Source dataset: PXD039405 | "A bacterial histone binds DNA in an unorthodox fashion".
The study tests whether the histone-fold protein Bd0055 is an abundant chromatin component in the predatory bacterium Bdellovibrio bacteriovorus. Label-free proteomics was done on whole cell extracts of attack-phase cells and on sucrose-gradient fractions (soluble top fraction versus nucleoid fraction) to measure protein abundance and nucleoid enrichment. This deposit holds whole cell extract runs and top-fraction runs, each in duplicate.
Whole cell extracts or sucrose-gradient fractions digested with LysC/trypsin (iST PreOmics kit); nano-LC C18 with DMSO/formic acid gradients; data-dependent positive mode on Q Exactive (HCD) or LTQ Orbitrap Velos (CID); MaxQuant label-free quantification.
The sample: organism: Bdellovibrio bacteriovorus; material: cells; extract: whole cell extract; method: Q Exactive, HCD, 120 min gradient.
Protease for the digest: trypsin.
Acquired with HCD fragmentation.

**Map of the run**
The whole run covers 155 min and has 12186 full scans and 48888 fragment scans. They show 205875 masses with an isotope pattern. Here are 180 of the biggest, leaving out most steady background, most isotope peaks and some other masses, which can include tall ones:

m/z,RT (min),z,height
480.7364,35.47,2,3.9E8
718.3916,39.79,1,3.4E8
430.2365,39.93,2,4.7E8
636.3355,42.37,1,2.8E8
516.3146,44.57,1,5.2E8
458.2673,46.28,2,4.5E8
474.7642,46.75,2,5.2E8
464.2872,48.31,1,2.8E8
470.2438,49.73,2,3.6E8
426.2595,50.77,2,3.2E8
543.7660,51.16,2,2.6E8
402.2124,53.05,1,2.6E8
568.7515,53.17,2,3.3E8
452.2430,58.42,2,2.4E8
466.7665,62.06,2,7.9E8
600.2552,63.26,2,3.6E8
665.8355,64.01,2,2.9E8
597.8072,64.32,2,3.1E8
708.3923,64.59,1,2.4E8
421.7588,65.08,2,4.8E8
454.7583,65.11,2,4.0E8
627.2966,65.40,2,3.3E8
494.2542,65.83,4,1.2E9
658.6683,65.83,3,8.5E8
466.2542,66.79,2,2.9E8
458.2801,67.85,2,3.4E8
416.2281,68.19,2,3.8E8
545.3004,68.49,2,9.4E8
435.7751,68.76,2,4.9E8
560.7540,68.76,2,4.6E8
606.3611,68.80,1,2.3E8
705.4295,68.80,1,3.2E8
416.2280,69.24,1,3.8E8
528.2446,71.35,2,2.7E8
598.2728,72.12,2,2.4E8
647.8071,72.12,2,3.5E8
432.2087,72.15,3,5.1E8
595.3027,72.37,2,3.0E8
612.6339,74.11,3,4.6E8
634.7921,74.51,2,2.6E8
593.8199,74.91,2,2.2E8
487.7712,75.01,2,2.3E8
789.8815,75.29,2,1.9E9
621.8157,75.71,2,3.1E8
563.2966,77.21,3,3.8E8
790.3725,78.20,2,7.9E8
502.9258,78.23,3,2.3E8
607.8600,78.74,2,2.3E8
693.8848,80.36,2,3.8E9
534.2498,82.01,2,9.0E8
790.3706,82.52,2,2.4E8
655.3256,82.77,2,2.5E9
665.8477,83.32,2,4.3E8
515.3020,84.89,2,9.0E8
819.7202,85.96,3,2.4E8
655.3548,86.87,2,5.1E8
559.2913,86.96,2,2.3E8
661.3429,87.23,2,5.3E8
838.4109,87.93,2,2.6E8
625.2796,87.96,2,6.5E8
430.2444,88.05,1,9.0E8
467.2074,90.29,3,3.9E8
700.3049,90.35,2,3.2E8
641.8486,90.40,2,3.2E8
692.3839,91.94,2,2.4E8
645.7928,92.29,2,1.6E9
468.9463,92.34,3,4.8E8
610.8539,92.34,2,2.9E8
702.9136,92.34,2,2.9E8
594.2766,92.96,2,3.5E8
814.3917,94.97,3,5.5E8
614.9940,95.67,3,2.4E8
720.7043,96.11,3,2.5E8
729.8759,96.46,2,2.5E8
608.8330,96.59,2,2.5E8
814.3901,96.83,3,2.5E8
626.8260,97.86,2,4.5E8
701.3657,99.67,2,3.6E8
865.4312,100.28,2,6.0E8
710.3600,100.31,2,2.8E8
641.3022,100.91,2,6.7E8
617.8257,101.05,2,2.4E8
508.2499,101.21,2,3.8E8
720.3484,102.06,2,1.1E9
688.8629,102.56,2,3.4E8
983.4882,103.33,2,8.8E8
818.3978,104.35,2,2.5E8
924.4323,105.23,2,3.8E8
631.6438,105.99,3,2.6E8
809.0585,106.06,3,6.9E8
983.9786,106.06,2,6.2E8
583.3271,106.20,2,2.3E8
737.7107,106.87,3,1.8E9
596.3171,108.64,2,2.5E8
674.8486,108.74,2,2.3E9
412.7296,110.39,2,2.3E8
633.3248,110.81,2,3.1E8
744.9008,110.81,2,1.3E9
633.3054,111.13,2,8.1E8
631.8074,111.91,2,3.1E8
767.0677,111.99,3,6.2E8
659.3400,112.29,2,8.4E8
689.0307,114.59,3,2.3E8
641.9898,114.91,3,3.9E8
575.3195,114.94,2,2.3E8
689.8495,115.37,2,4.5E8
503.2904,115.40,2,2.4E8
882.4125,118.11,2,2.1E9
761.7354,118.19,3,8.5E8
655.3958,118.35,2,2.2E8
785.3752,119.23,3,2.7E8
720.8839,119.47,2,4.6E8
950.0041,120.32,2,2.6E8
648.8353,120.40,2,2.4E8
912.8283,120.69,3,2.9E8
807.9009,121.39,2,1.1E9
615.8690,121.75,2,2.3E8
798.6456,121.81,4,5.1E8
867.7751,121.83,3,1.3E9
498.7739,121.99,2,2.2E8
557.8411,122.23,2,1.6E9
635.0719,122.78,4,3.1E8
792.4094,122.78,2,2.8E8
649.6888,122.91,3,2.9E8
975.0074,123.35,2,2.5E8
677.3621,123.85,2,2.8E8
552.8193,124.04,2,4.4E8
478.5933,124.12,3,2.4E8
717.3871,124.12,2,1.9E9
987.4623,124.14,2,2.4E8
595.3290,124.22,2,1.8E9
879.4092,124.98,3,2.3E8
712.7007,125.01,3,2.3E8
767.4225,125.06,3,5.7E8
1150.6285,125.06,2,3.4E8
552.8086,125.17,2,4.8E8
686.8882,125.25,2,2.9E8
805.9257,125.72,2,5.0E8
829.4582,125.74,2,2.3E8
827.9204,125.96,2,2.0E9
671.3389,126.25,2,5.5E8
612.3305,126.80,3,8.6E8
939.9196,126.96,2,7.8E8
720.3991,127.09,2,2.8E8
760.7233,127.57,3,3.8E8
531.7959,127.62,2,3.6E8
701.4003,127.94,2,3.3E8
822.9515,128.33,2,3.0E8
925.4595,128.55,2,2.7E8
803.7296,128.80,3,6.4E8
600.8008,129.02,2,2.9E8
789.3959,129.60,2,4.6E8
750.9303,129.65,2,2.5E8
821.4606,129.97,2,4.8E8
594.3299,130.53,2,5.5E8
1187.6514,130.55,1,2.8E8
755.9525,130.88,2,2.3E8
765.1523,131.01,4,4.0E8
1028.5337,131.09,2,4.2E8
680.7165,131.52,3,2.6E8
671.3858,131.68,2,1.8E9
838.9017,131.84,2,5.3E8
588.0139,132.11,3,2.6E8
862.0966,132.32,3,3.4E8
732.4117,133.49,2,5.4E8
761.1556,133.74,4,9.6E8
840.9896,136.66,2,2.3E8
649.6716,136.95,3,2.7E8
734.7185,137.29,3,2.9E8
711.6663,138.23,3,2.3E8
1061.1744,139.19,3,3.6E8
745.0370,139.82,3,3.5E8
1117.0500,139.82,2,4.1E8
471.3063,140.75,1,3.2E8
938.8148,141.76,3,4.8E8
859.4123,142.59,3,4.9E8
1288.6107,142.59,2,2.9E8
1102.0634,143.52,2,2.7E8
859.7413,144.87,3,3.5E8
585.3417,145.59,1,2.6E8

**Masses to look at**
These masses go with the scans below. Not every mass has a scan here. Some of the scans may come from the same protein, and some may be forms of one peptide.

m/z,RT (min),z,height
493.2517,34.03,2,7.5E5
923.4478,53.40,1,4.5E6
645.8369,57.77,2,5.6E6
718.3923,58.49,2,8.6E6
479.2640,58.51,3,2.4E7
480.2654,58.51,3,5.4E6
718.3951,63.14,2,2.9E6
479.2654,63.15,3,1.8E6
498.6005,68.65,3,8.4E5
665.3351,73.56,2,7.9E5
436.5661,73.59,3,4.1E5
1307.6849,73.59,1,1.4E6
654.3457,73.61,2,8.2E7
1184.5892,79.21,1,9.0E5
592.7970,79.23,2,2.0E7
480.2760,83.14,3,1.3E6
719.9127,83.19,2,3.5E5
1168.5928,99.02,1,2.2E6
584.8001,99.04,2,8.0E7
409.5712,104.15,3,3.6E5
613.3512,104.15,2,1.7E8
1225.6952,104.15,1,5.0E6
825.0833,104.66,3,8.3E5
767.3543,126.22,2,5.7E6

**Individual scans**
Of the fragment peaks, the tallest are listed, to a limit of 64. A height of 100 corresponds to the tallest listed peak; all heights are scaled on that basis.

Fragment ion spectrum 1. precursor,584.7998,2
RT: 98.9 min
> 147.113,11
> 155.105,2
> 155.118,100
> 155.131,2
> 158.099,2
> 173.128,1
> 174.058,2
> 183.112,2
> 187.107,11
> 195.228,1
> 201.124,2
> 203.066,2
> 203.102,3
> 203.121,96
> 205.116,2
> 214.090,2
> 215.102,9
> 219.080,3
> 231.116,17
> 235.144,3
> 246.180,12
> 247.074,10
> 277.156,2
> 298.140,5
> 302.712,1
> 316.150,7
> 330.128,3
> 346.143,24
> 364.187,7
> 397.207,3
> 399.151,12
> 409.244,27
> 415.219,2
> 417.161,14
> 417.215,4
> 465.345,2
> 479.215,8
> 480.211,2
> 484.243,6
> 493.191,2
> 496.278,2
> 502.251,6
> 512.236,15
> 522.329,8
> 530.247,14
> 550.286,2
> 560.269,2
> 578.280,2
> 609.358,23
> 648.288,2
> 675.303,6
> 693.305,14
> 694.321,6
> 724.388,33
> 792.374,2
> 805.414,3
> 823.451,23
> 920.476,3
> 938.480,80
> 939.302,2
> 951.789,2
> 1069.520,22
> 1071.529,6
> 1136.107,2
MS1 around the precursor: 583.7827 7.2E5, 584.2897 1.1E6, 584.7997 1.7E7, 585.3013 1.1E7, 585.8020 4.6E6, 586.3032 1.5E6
What each peak is: 147.113 [y1]; 173.128 [internal-SL-CO]; 183.112 [internal-SL-H2O]; 187.107 [internal-DV-CO]; 201.124 [internal-SL]; 203.066 [internal-DS]; 203.121 [a2]; 215.102 [internal-DV]; 219.080 [internal-MD-CO]; 231.116 [b2]; 246.180 [y2]; 247.074 [internal-MD]; 277.156 [internal-LY]; 298.140 [internal-DSL-H2O]; 316.150 [internal-DSL]; 330.128 [internal-DVD]; 346.143 [b3]; 364.187 [internal-SLY]; 409.244 [y3]; 415.219 [internal-VDSL]; 417.161 [internal-DVDS]; 479.215 [internal-DSLY]; 522.329 [y4]; 609.358 [y5]; 724.388 [y6]; 823.451 [y7]; 920.476 [y8-H2O]; 938.480 [y8]; 1069.520 [y9]
ID: VMDVDSLYVK
Posterior probability: 99%
From: Large ribosomal subunit protein uL22 (rplV, Q6MJ19)

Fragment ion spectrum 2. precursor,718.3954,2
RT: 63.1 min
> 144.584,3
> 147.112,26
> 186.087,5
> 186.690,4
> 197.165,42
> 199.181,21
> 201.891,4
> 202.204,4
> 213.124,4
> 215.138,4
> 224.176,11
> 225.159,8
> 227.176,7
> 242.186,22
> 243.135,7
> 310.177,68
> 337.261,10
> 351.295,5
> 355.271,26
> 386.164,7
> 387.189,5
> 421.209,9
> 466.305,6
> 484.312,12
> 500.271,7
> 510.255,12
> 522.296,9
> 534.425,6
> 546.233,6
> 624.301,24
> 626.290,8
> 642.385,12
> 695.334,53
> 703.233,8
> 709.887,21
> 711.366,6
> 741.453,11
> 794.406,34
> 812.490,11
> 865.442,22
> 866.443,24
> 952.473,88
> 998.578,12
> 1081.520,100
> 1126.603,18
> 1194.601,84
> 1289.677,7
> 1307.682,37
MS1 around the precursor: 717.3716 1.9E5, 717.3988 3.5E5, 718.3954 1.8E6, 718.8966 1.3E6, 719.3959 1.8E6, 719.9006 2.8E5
What each peak is: 147.112 [y1]; 186.087 [internal-AN]; 199.181 [internal-LI-CO]; 215.138 [internal-IE-CO]; 224.176 [b2-H2O]; 225.159 [b2-NH3]; 227.176 [internal-LI]; 242.186 [b2]; 243.135 [internal-IE]; 310.177 [y2]; 337.261 [b3-H2O]; 355.271 [b3]; 387.189 [internal-ESAV]; 421.209 [y3-H2O]; 466.305 [b4-H2O]; 484.312 [b4]; 510.255 [y4]; 624.301 [y5]; 642.385 [b6]; 695.334 [y6]; 709.887 [parent-NH3++]; 741.453 [b7]; 794.406 [y7]; 812.490 [b8]; 865.442 [y8]; 866.443 [y8 13C]; 952.473 [y9]; 1081.520 [y10]; 1126.603 [b11]; 1194.601 [y11]; 1289.677 [b12]; 1307.682 [y12]
ID: KLIESAVANAEYK
Posterior probability: 99%
From: Large ribosomal subunit protein uL22 (rplV, Q6MJ19)

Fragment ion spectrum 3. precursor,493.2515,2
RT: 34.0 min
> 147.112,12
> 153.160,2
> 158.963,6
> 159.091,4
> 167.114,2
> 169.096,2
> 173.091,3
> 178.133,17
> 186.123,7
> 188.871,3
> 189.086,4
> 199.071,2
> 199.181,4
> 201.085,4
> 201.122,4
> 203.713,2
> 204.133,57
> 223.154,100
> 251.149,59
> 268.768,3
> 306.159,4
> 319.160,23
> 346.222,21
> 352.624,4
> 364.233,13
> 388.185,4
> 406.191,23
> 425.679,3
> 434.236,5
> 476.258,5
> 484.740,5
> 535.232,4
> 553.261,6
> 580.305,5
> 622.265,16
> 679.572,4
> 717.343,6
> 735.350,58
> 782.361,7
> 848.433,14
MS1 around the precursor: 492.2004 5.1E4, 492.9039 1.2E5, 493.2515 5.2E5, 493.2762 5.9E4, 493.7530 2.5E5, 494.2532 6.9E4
What each peak is: no assignments
ID: no confident match

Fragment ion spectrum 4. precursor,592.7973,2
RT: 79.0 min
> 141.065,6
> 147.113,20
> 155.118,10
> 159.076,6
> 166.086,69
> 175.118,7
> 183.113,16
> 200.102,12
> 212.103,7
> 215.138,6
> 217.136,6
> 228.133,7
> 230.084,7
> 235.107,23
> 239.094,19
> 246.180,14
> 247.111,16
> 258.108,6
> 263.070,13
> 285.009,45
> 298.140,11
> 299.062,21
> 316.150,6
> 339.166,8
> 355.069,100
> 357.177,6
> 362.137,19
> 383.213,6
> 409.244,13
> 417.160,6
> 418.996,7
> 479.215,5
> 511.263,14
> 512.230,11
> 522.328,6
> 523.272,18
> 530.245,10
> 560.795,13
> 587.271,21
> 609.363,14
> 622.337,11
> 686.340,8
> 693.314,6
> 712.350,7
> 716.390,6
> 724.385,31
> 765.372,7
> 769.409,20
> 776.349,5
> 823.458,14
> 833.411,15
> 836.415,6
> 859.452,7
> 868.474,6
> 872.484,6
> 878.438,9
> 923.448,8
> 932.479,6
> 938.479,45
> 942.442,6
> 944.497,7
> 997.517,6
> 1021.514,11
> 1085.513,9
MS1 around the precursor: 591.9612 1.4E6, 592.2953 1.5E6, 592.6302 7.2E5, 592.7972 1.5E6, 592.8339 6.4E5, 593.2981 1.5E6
Against scan 1, the neutral mass is about 15.99 Da heavier. The peaks in common include that scan's y1, y2, y3, y4, y5, y6, y7 and y8. Shifted by that mass: scan 1's b2 to 247.111, b3 to 362.137, y9 to 1085.513.
What each peak is: 147.113 [y1]; 183.113 [b2-CH4SO]; 246.180 [y2]; 247.111 [b2]; 298.140 [b3-CH4SO]; 316.150 [internal-DSL]; 362.137 [b3]; 409.244 [y3]; 417.160 [internal-DVDS]; 479.215 [internal-DSLY]; 512.230 [b5-CH4SO]; 522.328 [y4]; 560.795 [parent-CH4SO++]; 609.363 [y5]; 712.350 [b7-CH4SO]; 724.385 [y6]; 776.349 [b7]; 823.458 [y7]; 938.479 [y8]; 1021.514 [y9-CH4SO]; 1085.513 [y9]
ID: VM(ox)DVDSLYVK
Posterior probability: 99%
From: Large ribosomal subunit protein uL22 (rplV, Q6MJ19)
Probable second peptide in the scan: GTAQQVQEVFVGM(ox)AHR (3+, m/z 591.96): 159.076 [b2]; 175.118 [y1]; 383.213 [y3]; 587.271 [y5]; 686.340 [y6]; 833.411 [y7]; 932.479 [y8]

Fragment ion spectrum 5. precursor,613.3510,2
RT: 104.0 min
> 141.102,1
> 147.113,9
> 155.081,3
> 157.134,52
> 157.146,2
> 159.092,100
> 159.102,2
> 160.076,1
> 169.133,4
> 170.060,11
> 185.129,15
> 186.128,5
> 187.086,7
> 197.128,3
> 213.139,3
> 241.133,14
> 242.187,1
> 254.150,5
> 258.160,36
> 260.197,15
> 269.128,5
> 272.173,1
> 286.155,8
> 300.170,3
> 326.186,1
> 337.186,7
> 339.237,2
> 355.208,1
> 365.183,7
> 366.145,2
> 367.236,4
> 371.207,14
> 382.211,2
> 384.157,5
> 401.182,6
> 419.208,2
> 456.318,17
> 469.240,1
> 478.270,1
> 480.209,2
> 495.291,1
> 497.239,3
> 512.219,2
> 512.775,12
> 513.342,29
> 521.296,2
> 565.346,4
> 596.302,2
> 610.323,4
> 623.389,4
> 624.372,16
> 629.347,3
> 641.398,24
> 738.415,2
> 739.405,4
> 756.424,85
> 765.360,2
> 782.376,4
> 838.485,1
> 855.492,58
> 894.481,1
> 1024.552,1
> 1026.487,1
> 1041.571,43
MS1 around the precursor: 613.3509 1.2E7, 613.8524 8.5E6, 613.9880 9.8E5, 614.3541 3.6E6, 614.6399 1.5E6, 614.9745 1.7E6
What each peak is: 147.113 [y1]; 155.081 [internal-GP]; 157.134 [a2]; 159.092 [Imm-W]; 169.133 [internal-PV-CO]; 185.129 [b2]; 197.128 [internal-PV]; 242.187 [y2-H2O]; 254.150 [internal-GPV]; 258.160 [internal-WV-CO]; 260.197 [y2]; 272.173 [internal-IW-CO]; 286.155 [internal-WV]; 300.170 [internal-IW]; 367.236 [internal-GPVL]; 371.207 [b3]; 382.211 [internal-QGPV]; 401.182 [internal-WVD]; 456.318 [y4]; 512.775 [y9-NH3++]; 513.342 [y5]; 624.372 [y6-NH3]; 641.398 [y6]; 738.415 [y7-H2O]; 756.424 [y7]; 855.492 [y8]; 1024.552 [y9-NH3]; 1041.571 [y9]
ID: AIWVDQGPVLK
Posterior probability: 99%
From: Large ribosomal subunit protein uL22 (rplV, Q6MJ19)

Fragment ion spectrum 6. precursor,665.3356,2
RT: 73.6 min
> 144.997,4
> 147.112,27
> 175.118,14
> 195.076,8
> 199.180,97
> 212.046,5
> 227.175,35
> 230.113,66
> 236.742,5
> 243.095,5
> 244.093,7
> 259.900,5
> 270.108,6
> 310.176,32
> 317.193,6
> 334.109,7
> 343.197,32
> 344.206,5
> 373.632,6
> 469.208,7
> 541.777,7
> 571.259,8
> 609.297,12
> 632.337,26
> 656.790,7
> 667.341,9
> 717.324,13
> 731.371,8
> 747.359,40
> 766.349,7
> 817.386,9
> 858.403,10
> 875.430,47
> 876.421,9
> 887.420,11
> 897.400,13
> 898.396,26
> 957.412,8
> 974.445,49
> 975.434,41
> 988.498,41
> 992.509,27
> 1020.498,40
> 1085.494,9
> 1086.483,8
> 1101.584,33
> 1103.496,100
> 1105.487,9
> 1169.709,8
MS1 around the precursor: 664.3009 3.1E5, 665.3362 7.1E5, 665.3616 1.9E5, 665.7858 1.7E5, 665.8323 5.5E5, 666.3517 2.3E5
Compared with scan 2, the neutral mass is about 106.12 Da lighter. Recurring here: scan 2's y1 and y2. Shifted by that mass: scan 2's b11 to 1020.498 (b10 here).
What each peak is: 147.112 [y1]; 199.180 [a2]; 227.175 [b2]; 310.176 [y2]; 887.420 [y8]; 974.445 [y9]; 1020.498 [b10]; 1085.494 [y10-H2O]; 1103.496 [y10]
ID: LIESAVANAEYK, carrying a sodium ion in place of a proton (+21.982 Da) at an undetermined site
Posterior probability: 90%
From: Large ribosomal subunit protein uL22 (rplV, Q6MJ19)

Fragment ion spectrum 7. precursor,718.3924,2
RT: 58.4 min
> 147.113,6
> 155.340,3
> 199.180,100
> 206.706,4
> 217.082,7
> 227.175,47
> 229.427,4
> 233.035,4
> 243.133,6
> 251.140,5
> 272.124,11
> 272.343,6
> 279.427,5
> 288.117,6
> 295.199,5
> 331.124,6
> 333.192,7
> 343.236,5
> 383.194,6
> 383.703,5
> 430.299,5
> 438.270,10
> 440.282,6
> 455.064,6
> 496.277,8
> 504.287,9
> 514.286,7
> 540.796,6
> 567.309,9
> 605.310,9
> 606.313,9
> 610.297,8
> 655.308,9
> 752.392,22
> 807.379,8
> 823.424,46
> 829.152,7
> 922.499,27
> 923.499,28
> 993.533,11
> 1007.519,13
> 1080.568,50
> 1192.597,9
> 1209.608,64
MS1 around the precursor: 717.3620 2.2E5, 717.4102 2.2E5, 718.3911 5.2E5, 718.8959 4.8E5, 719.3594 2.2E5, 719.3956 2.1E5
Against scan 6, this peptide measures about 106.11 Da heavier. Shared peaks include scan 6's b2 and y1. Moved by the same mass: scan 6's y8 to 993.533 (y9 here), y9 to 1080.568 (y10 here), y10 to 1209.608 (y11 here).
What each peak is: 147.113 [y1]; 199.180 [a2]; 217.082 [internal-ES]; 227.175 [b2]; 243.133 [internal-IE]; 288.117 [internal-ESA]; 438.270 [y3]; 496.277 [b5-H2O]; 514.286 [b5]; 567.309 [y4]; 605.310 [y11++]; 752.392 [y6]; 823.424 [y7]; 922.499 [y8]; 923.499 [y8 13C]; 993.533 [y9]; 1080.568 [y10]; 1209.608 [y11]
ID: LIESAVANAEYKK
Posterior probability: 99%
From: Large ribosomal subunit protein uL22 (rplV, Q6MJ19)

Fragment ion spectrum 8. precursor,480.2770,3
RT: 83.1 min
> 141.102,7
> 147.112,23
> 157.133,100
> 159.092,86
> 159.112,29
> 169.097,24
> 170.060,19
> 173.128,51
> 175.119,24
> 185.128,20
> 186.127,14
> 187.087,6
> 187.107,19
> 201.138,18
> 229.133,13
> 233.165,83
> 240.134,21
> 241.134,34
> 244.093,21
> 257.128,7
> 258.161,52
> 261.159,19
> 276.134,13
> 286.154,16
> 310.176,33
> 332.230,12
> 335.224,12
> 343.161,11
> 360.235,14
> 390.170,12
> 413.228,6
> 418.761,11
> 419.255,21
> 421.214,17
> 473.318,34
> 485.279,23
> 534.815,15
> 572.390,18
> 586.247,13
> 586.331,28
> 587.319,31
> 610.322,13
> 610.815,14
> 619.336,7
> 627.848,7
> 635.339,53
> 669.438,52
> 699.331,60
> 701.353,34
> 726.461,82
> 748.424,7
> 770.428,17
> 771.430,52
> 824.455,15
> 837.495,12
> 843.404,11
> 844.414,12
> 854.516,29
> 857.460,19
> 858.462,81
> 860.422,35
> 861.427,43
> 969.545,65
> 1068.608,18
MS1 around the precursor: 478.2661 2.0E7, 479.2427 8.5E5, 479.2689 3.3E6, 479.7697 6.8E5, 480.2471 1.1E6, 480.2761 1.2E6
Compared with scan 5, the neutral mass is about 213.12 Da heavier. Recurring here: that scan's b2. Shifted by that mass: scan 5's y1 to 360.235 (y2 here), y2 to 473.318 (y3 here), y4 to 669.438 (y5 here), y5 to 726.461 (y6 here), y6 to 854.516 (y7 here).
What each peak is: 157.133 [a2]; 159.092 [Imm-W]; 175.119 [y1]; 185.128 [b2]; 335.224 [y5++]; 343.161 [internal-VDQ]; 360.235 [y2]; 419.255 [y7-NH3++]; 473.318 [y3]; 485.279 [y8++]; 534.815 [y9++]; 572.390 [y4]; 619.336 [y10-NH3++]; 627.848 [y10++]; 669.438 [y5]; 726.461 [y6]; 837.495 [y7-NH3]; 854.516 [y7]; 969.545 [y8]; 1068.608 [y9]
ID: AIWVDQGPVLK(cam)R
Posterior probability: 90%
From: Large ribosomal subunit protein uL22 (rplV, Q6MJ19)

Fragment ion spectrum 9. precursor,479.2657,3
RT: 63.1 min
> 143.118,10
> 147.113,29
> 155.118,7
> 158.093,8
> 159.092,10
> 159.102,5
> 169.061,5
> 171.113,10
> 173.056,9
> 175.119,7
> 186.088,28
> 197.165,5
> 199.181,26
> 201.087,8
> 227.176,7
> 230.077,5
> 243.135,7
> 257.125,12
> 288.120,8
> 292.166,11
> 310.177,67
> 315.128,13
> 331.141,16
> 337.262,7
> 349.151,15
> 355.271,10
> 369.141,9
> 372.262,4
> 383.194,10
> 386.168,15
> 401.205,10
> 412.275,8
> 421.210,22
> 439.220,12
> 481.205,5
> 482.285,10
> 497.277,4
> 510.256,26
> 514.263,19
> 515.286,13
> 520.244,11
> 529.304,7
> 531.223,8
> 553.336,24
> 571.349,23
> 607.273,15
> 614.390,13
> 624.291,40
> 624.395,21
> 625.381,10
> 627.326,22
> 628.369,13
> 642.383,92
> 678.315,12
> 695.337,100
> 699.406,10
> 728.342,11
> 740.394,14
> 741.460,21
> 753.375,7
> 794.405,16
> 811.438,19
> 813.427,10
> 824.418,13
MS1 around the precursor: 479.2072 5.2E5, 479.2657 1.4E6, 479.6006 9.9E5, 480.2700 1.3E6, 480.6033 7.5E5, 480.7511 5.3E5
The same neutral mass as scan 2, at another charge and at about the same time. The peaks in common include that scan's b3, b6, y1, y2, y4, y6 and y7.
What each peak is: 143.118 [internal-AV-CO]; 147.113 [y1]; 158.093 [internal-AN-CO]; 171.113 [internal-AV]; 186.088 [internal-AN]; 199.181 [internal-LI-CO]; 201.087 [internal-AE]; 227.176 [internal-LI]; 243.135 [internal-IE]; 257.125 [internal-ANA]; 288.120 [internal-ESA]; 292.166 [y2-H2O]; 310.177 [y2]; 315.128 [internal-NAE]; 337.262 [b3-H2O]; 355.271 [b3]; 386.168 [internal-ANAE]; 401.205 [internal-IESA]; 421.210 [y3-H2O]; 439.220 [y3]; 510.256 [y4]; 553.336 [b5-H2O]; 571.349 [b5]; 607.273 [y5-NH3]; 614.390 [a6]; 642.383 [b6]; 678.315 [y6-NH3]; 695.337 [y6]; 794.405 [y7]
ID: KLIESAVANAEYK
Posterior probability: 99%
From: Large ribosomal subunit protein uL22 (rplV, Q6MJ19)

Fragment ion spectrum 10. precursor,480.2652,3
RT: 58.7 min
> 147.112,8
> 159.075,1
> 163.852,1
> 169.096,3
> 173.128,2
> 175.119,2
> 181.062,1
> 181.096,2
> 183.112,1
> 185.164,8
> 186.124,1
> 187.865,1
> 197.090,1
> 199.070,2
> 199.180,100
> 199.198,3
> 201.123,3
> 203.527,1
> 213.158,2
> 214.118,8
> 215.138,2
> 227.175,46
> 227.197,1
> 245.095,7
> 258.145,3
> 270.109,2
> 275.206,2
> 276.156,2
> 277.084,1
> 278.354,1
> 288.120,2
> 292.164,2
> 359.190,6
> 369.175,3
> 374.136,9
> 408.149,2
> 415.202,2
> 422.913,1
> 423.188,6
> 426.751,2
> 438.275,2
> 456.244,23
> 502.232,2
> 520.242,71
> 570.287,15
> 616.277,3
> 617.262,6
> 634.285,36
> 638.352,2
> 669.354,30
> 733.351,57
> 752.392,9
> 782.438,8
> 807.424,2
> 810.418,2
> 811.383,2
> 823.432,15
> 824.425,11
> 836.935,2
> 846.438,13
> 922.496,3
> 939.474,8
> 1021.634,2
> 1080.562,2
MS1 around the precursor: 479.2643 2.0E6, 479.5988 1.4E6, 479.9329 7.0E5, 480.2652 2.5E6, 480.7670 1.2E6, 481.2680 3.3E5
What each peak is: 147.112 [y1]; 199.180 [a2]; 227.175 [b2]; 258.145 [internal-SAV]; 270.109 [internal-ESA-H2O]; 275.206 [y2]; 288.120 [internal-ESA]; 438.275 [y3]; 638.352 [y5]; 752.392 [y6]; 823.432 [y7]; 922.496 [y8]; 1080.562 [y10]
ID: LIESAVANAEYKK at M+3
Posterior probability: 90%
From: Large ribosomal subunit protein uL22 (rplV, Q6MJ19)

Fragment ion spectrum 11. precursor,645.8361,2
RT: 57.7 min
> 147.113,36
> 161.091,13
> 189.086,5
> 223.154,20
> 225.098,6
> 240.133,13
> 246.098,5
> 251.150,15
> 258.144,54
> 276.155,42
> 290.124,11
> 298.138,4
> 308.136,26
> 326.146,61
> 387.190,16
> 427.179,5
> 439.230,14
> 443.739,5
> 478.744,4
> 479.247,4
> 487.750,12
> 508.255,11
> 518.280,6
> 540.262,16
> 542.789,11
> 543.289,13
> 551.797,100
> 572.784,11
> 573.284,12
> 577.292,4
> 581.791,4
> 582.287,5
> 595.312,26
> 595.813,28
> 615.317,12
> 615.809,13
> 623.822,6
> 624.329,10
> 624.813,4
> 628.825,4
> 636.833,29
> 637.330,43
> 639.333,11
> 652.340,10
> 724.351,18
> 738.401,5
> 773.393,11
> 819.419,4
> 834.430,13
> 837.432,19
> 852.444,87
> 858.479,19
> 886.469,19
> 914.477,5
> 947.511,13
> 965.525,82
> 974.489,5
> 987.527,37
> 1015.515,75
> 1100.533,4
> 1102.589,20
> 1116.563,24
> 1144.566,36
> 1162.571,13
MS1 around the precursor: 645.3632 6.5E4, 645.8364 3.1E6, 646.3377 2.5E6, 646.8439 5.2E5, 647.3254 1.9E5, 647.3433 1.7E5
What each peak is: no assignments
ID: none found

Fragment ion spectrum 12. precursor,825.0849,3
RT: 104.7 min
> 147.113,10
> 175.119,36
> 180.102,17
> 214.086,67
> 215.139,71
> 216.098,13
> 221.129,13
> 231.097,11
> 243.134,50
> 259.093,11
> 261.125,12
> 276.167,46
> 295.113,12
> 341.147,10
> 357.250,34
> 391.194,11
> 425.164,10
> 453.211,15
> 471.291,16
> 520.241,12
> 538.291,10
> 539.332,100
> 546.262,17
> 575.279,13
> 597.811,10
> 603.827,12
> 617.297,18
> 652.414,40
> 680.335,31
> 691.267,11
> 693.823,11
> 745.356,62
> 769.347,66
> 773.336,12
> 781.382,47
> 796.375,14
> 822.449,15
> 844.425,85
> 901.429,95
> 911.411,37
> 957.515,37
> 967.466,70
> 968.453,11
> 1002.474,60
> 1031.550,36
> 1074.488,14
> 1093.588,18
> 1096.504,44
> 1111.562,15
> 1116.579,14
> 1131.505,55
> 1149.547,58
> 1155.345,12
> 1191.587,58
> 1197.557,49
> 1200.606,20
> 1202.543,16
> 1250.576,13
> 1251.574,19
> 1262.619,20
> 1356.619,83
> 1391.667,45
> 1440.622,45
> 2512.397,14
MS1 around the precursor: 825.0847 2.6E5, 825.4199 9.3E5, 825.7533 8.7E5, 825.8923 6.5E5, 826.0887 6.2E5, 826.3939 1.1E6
What each peak is: no assignments
ID: no peptide assigned

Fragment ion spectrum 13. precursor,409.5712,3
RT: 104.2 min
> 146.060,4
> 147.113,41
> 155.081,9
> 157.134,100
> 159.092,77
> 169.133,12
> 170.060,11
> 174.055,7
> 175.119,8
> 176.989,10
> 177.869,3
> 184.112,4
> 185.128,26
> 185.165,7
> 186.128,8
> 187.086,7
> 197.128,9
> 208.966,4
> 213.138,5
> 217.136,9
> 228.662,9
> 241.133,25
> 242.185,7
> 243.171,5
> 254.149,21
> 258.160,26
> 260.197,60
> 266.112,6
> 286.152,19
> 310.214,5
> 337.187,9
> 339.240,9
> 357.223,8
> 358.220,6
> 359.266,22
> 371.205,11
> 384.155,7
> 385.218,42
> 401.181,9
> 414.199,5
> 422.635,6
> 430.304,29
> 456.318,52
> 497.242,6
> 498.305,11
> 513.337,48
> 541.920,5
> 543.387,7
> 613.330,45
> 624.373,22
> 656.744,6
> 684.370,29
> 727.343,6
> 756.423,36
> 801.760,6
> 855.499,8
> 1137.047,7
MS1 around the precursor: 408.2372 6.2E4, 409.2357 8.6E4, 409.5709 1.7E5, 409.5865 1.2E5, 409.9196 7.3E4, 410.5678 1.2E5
What each peak is: 147.113 [y1]; 155.081 [internal-GP]; 157.134 [a2]; 159.092 [Imm-W]; 169.133 [internal-PV-CO]; 185.128 [b2]; 197.128 [internal-PV]; 228.662 [y4++]; 242.185 [y2-H2O]; 243.171 [y2-NH3]; 254.149 [internal-GPV]; 258.160 [internal-WV-CO]; 260.197 [y2]; 286.152 [internal-WV]; 310.214 [internal-PVL]; 359.266 [y3]; 371.205 [b3]; 401.181 [internal-WVD]; 456.318 [y4]; 513.337 [y5]; 624.373 [y6-NH3]; 756.423 [y7]; 855.499 [y8]
ID: AIWVDQGPVLK at M+1
Posterior probability: 99%
From: Large ribosomal subunit protein uL22 (rplV, Q6MJ19)

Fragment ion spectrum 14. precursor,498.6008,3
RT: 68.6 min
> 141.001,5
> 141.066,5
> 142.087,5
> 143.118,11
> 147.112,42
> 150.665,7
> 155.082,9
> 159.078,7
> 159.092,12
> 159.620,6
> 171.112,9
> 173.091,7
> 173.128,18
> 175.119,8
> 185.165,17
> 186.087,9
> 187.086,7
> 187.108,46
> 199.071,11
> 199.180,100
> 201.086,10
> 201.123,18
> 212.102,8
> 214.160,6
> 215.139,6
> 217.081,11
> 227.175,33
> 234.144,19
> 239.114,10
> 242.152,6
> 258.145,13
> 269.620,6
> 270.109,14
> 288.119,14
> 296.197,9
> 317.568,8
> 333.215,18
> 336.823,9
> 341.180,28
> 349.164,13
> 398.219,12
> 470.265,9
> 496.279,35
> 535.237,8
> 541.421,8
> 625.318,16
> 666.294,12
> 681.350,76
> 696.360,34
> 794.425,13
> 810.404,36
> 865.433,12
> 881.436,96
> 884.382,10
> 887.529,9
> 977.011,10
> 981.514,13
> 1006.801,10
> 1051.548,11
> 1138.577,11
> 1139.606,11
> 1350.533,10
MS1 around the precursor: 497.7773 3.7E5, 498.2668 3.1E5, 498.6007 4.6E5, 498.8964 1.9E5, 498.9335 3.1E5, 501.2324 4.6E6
Compared with scan 7, the neutral mass is about 58.01 Da heavier. Shared peaks include that scan's b2 and y1. Shifted by that mass: scan 7's y3 to 496.279, y4 to 625.318, y6 to 810.404, y7 to 881.436, y9 to 1051.548.
What each peak is: 141.066 [internal-SA-H2O]; 143.118 [internal-AV-CO]; 147.112 [y1]; 159.078 [internal-SA]; 171.112 [internal-AV]; 173.091 [internal-AE-CO]; 186.087 [internal-AN]; 199.071 [internal-ES-H2O]; 199.180 [a2]; 201.086 [internal-AE]; 217.081 [internal-ES]; 227.175 [b2]; 242.152 [internal-AVA]; 258.145 [internal-SAV]; 270.109 [internal-ESA-H2O]; 288.119 [internal-ESA]; 333.215 [y2]; 496.279 [y3]; 625.318 [y4]; 696.360 [y5]; 810.404 [y6]; 881.436 [y7]; 1051.548 [y9]; 1138.577 [y10]
ID: LIESAVANAEYK(cm)K
Posterior probability: 70%
From: Large ribosomal subunit protein uL22 (rplV, Q6MJ19), if the peptide is right

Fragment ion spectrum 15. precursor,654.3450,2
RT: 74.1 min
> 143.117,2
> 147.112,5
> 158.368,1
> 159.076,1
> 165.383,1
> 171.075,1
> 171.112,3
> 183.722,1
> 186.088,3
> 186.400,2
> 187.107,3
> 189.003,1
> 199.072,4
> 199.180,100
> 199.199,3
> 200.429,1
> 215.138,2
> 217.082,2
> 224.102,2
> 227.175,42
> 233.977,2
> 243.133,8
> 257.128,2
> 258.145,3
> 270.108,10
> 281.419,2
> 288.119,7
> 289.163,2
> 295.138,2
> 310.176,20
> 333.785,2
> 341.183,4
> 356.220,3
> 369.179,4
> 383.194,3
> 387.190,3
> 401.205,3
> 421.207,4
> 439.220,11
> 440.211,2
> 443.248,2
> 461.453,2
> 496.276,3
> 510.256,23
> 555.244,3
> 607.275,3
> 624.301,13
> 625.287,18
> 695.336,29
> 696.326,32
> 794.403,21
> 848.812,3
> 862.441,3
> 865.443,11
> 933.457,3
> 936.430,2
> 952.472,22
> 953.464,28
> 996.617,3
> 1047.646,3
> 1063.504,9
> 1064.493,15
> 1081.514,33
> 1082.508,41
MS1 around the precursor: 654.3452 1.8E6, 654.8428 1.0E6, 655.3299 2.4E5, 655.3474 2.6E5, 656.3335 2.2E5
Compared with scan 6, this peptide measures about 21.98 Da lighter. Recurring here: that scan's b2, y1 and y2. Moved by the same mass: scan 6's y8 to 865.443, y9 to 952.472, y10 to 1081.514.
What each peak is: 143.117 [internal-AV-CO]; 147.112 [y1]; 159.076 [internal-SA]; 171.112 [internal-AV]; 186.088 [internal-AN]; 199.072 [internal-ES-H2O]; 199.180 [a2]; 215.138 [internal-IE-CO]; 217.082 [internal-ES]; 227.175 [b2]; 243.133 [internal-IE]; 258.145 [internal-SAV]; 270.108 [internal-ESA-H2O]; 288.119 [internal-ESA]; 310.176 [y2]; 356.220 [b3]; 387.190 [internal-ESAV]; 401.205 [internal-IESA]; 421.207 [y3-H2O]; 439.220 [y3]; 443.248 [b4]; 496.276 [b5-H2O]; 510.256 [y4]; 607.275 [y5-NH3]; 624.301 [y5]; 695.336 [y6]; 794.403 [y7]; 865.443 [y8]; 952.472 [y9]; 1063.504 [y10-H2O]; 1064.493 [y10-NH3]; 1081.514 [y10]; 1082.508 [y10 13C]
ID: LIESAVANAEYK
Posterior probability: 99%
From: Large ribosomal subunit protein uL22 (rplV, Q6MJ19)

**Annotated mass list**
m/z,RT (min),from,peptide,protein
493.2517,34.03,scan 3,unlabelled,-
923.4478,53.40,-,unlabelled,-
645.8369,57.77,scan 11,unlabelled,-
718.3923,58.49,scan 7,LIESAVANAEYKK,rplV
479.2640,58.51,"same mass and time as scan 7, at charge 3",LIESAVANAEYKK,rplV
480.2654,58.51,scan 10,LIESAVANAEYKK at M+3,rplV
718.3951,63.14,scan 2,KLIESAVANAEYK,rplV
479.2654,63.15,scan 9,KLIESAVANAEYK,rplV
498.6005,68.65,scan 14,LIESAVANAEYK(cm)K (uncertain),"rplV, if the peptide is right"
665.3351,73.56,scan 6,LIESAVANAEYK with a sodium ion in place of a proton (+21.982 Da); the site is not settled,rplV
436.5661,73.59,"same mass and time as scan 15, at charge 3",LIESAVANAEYK,rplV
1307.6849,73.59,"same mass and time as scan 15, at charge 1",LIESAVANAEYK,rplV
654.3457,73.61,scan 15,LIESAVANAEYK,rplV
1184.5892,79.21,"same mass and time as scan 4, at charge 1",VM(ox)DVDSLYVK,rplV
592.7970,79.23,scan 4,VM(ox)DVDSLYVK,rplV
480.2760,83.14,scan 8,AIWVDQGPVLK(cam)R,rplV
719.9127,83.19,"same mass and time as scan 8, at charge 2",AIWVDQGPVLK(cam)R,rplV
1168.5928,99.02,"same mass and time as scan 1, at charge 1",VMDVDSLYVK,rplV
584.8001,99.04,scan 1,VMDVDSLYVK,rplV
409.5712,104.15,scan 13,AIWVDQGPVLK at M+1,rplV
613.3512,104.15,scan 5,AIWVDQGPVLK,rplV
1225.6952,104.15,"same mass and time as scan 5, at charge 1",AIWVDQGPVLK,rplV
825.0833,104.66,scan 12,unlabelled,-
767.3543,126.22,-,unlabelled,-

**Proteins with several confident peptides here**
- Scans 1, 2, 4, 5, 6, 7, 8, 9, 10, 13 and 15: 6 peptides of Large ribosomal subunit protein uL22 (rplV, Q6MJ19). These scans cover residues 49-84 of its 110 residues. Scan 14 may belong here too.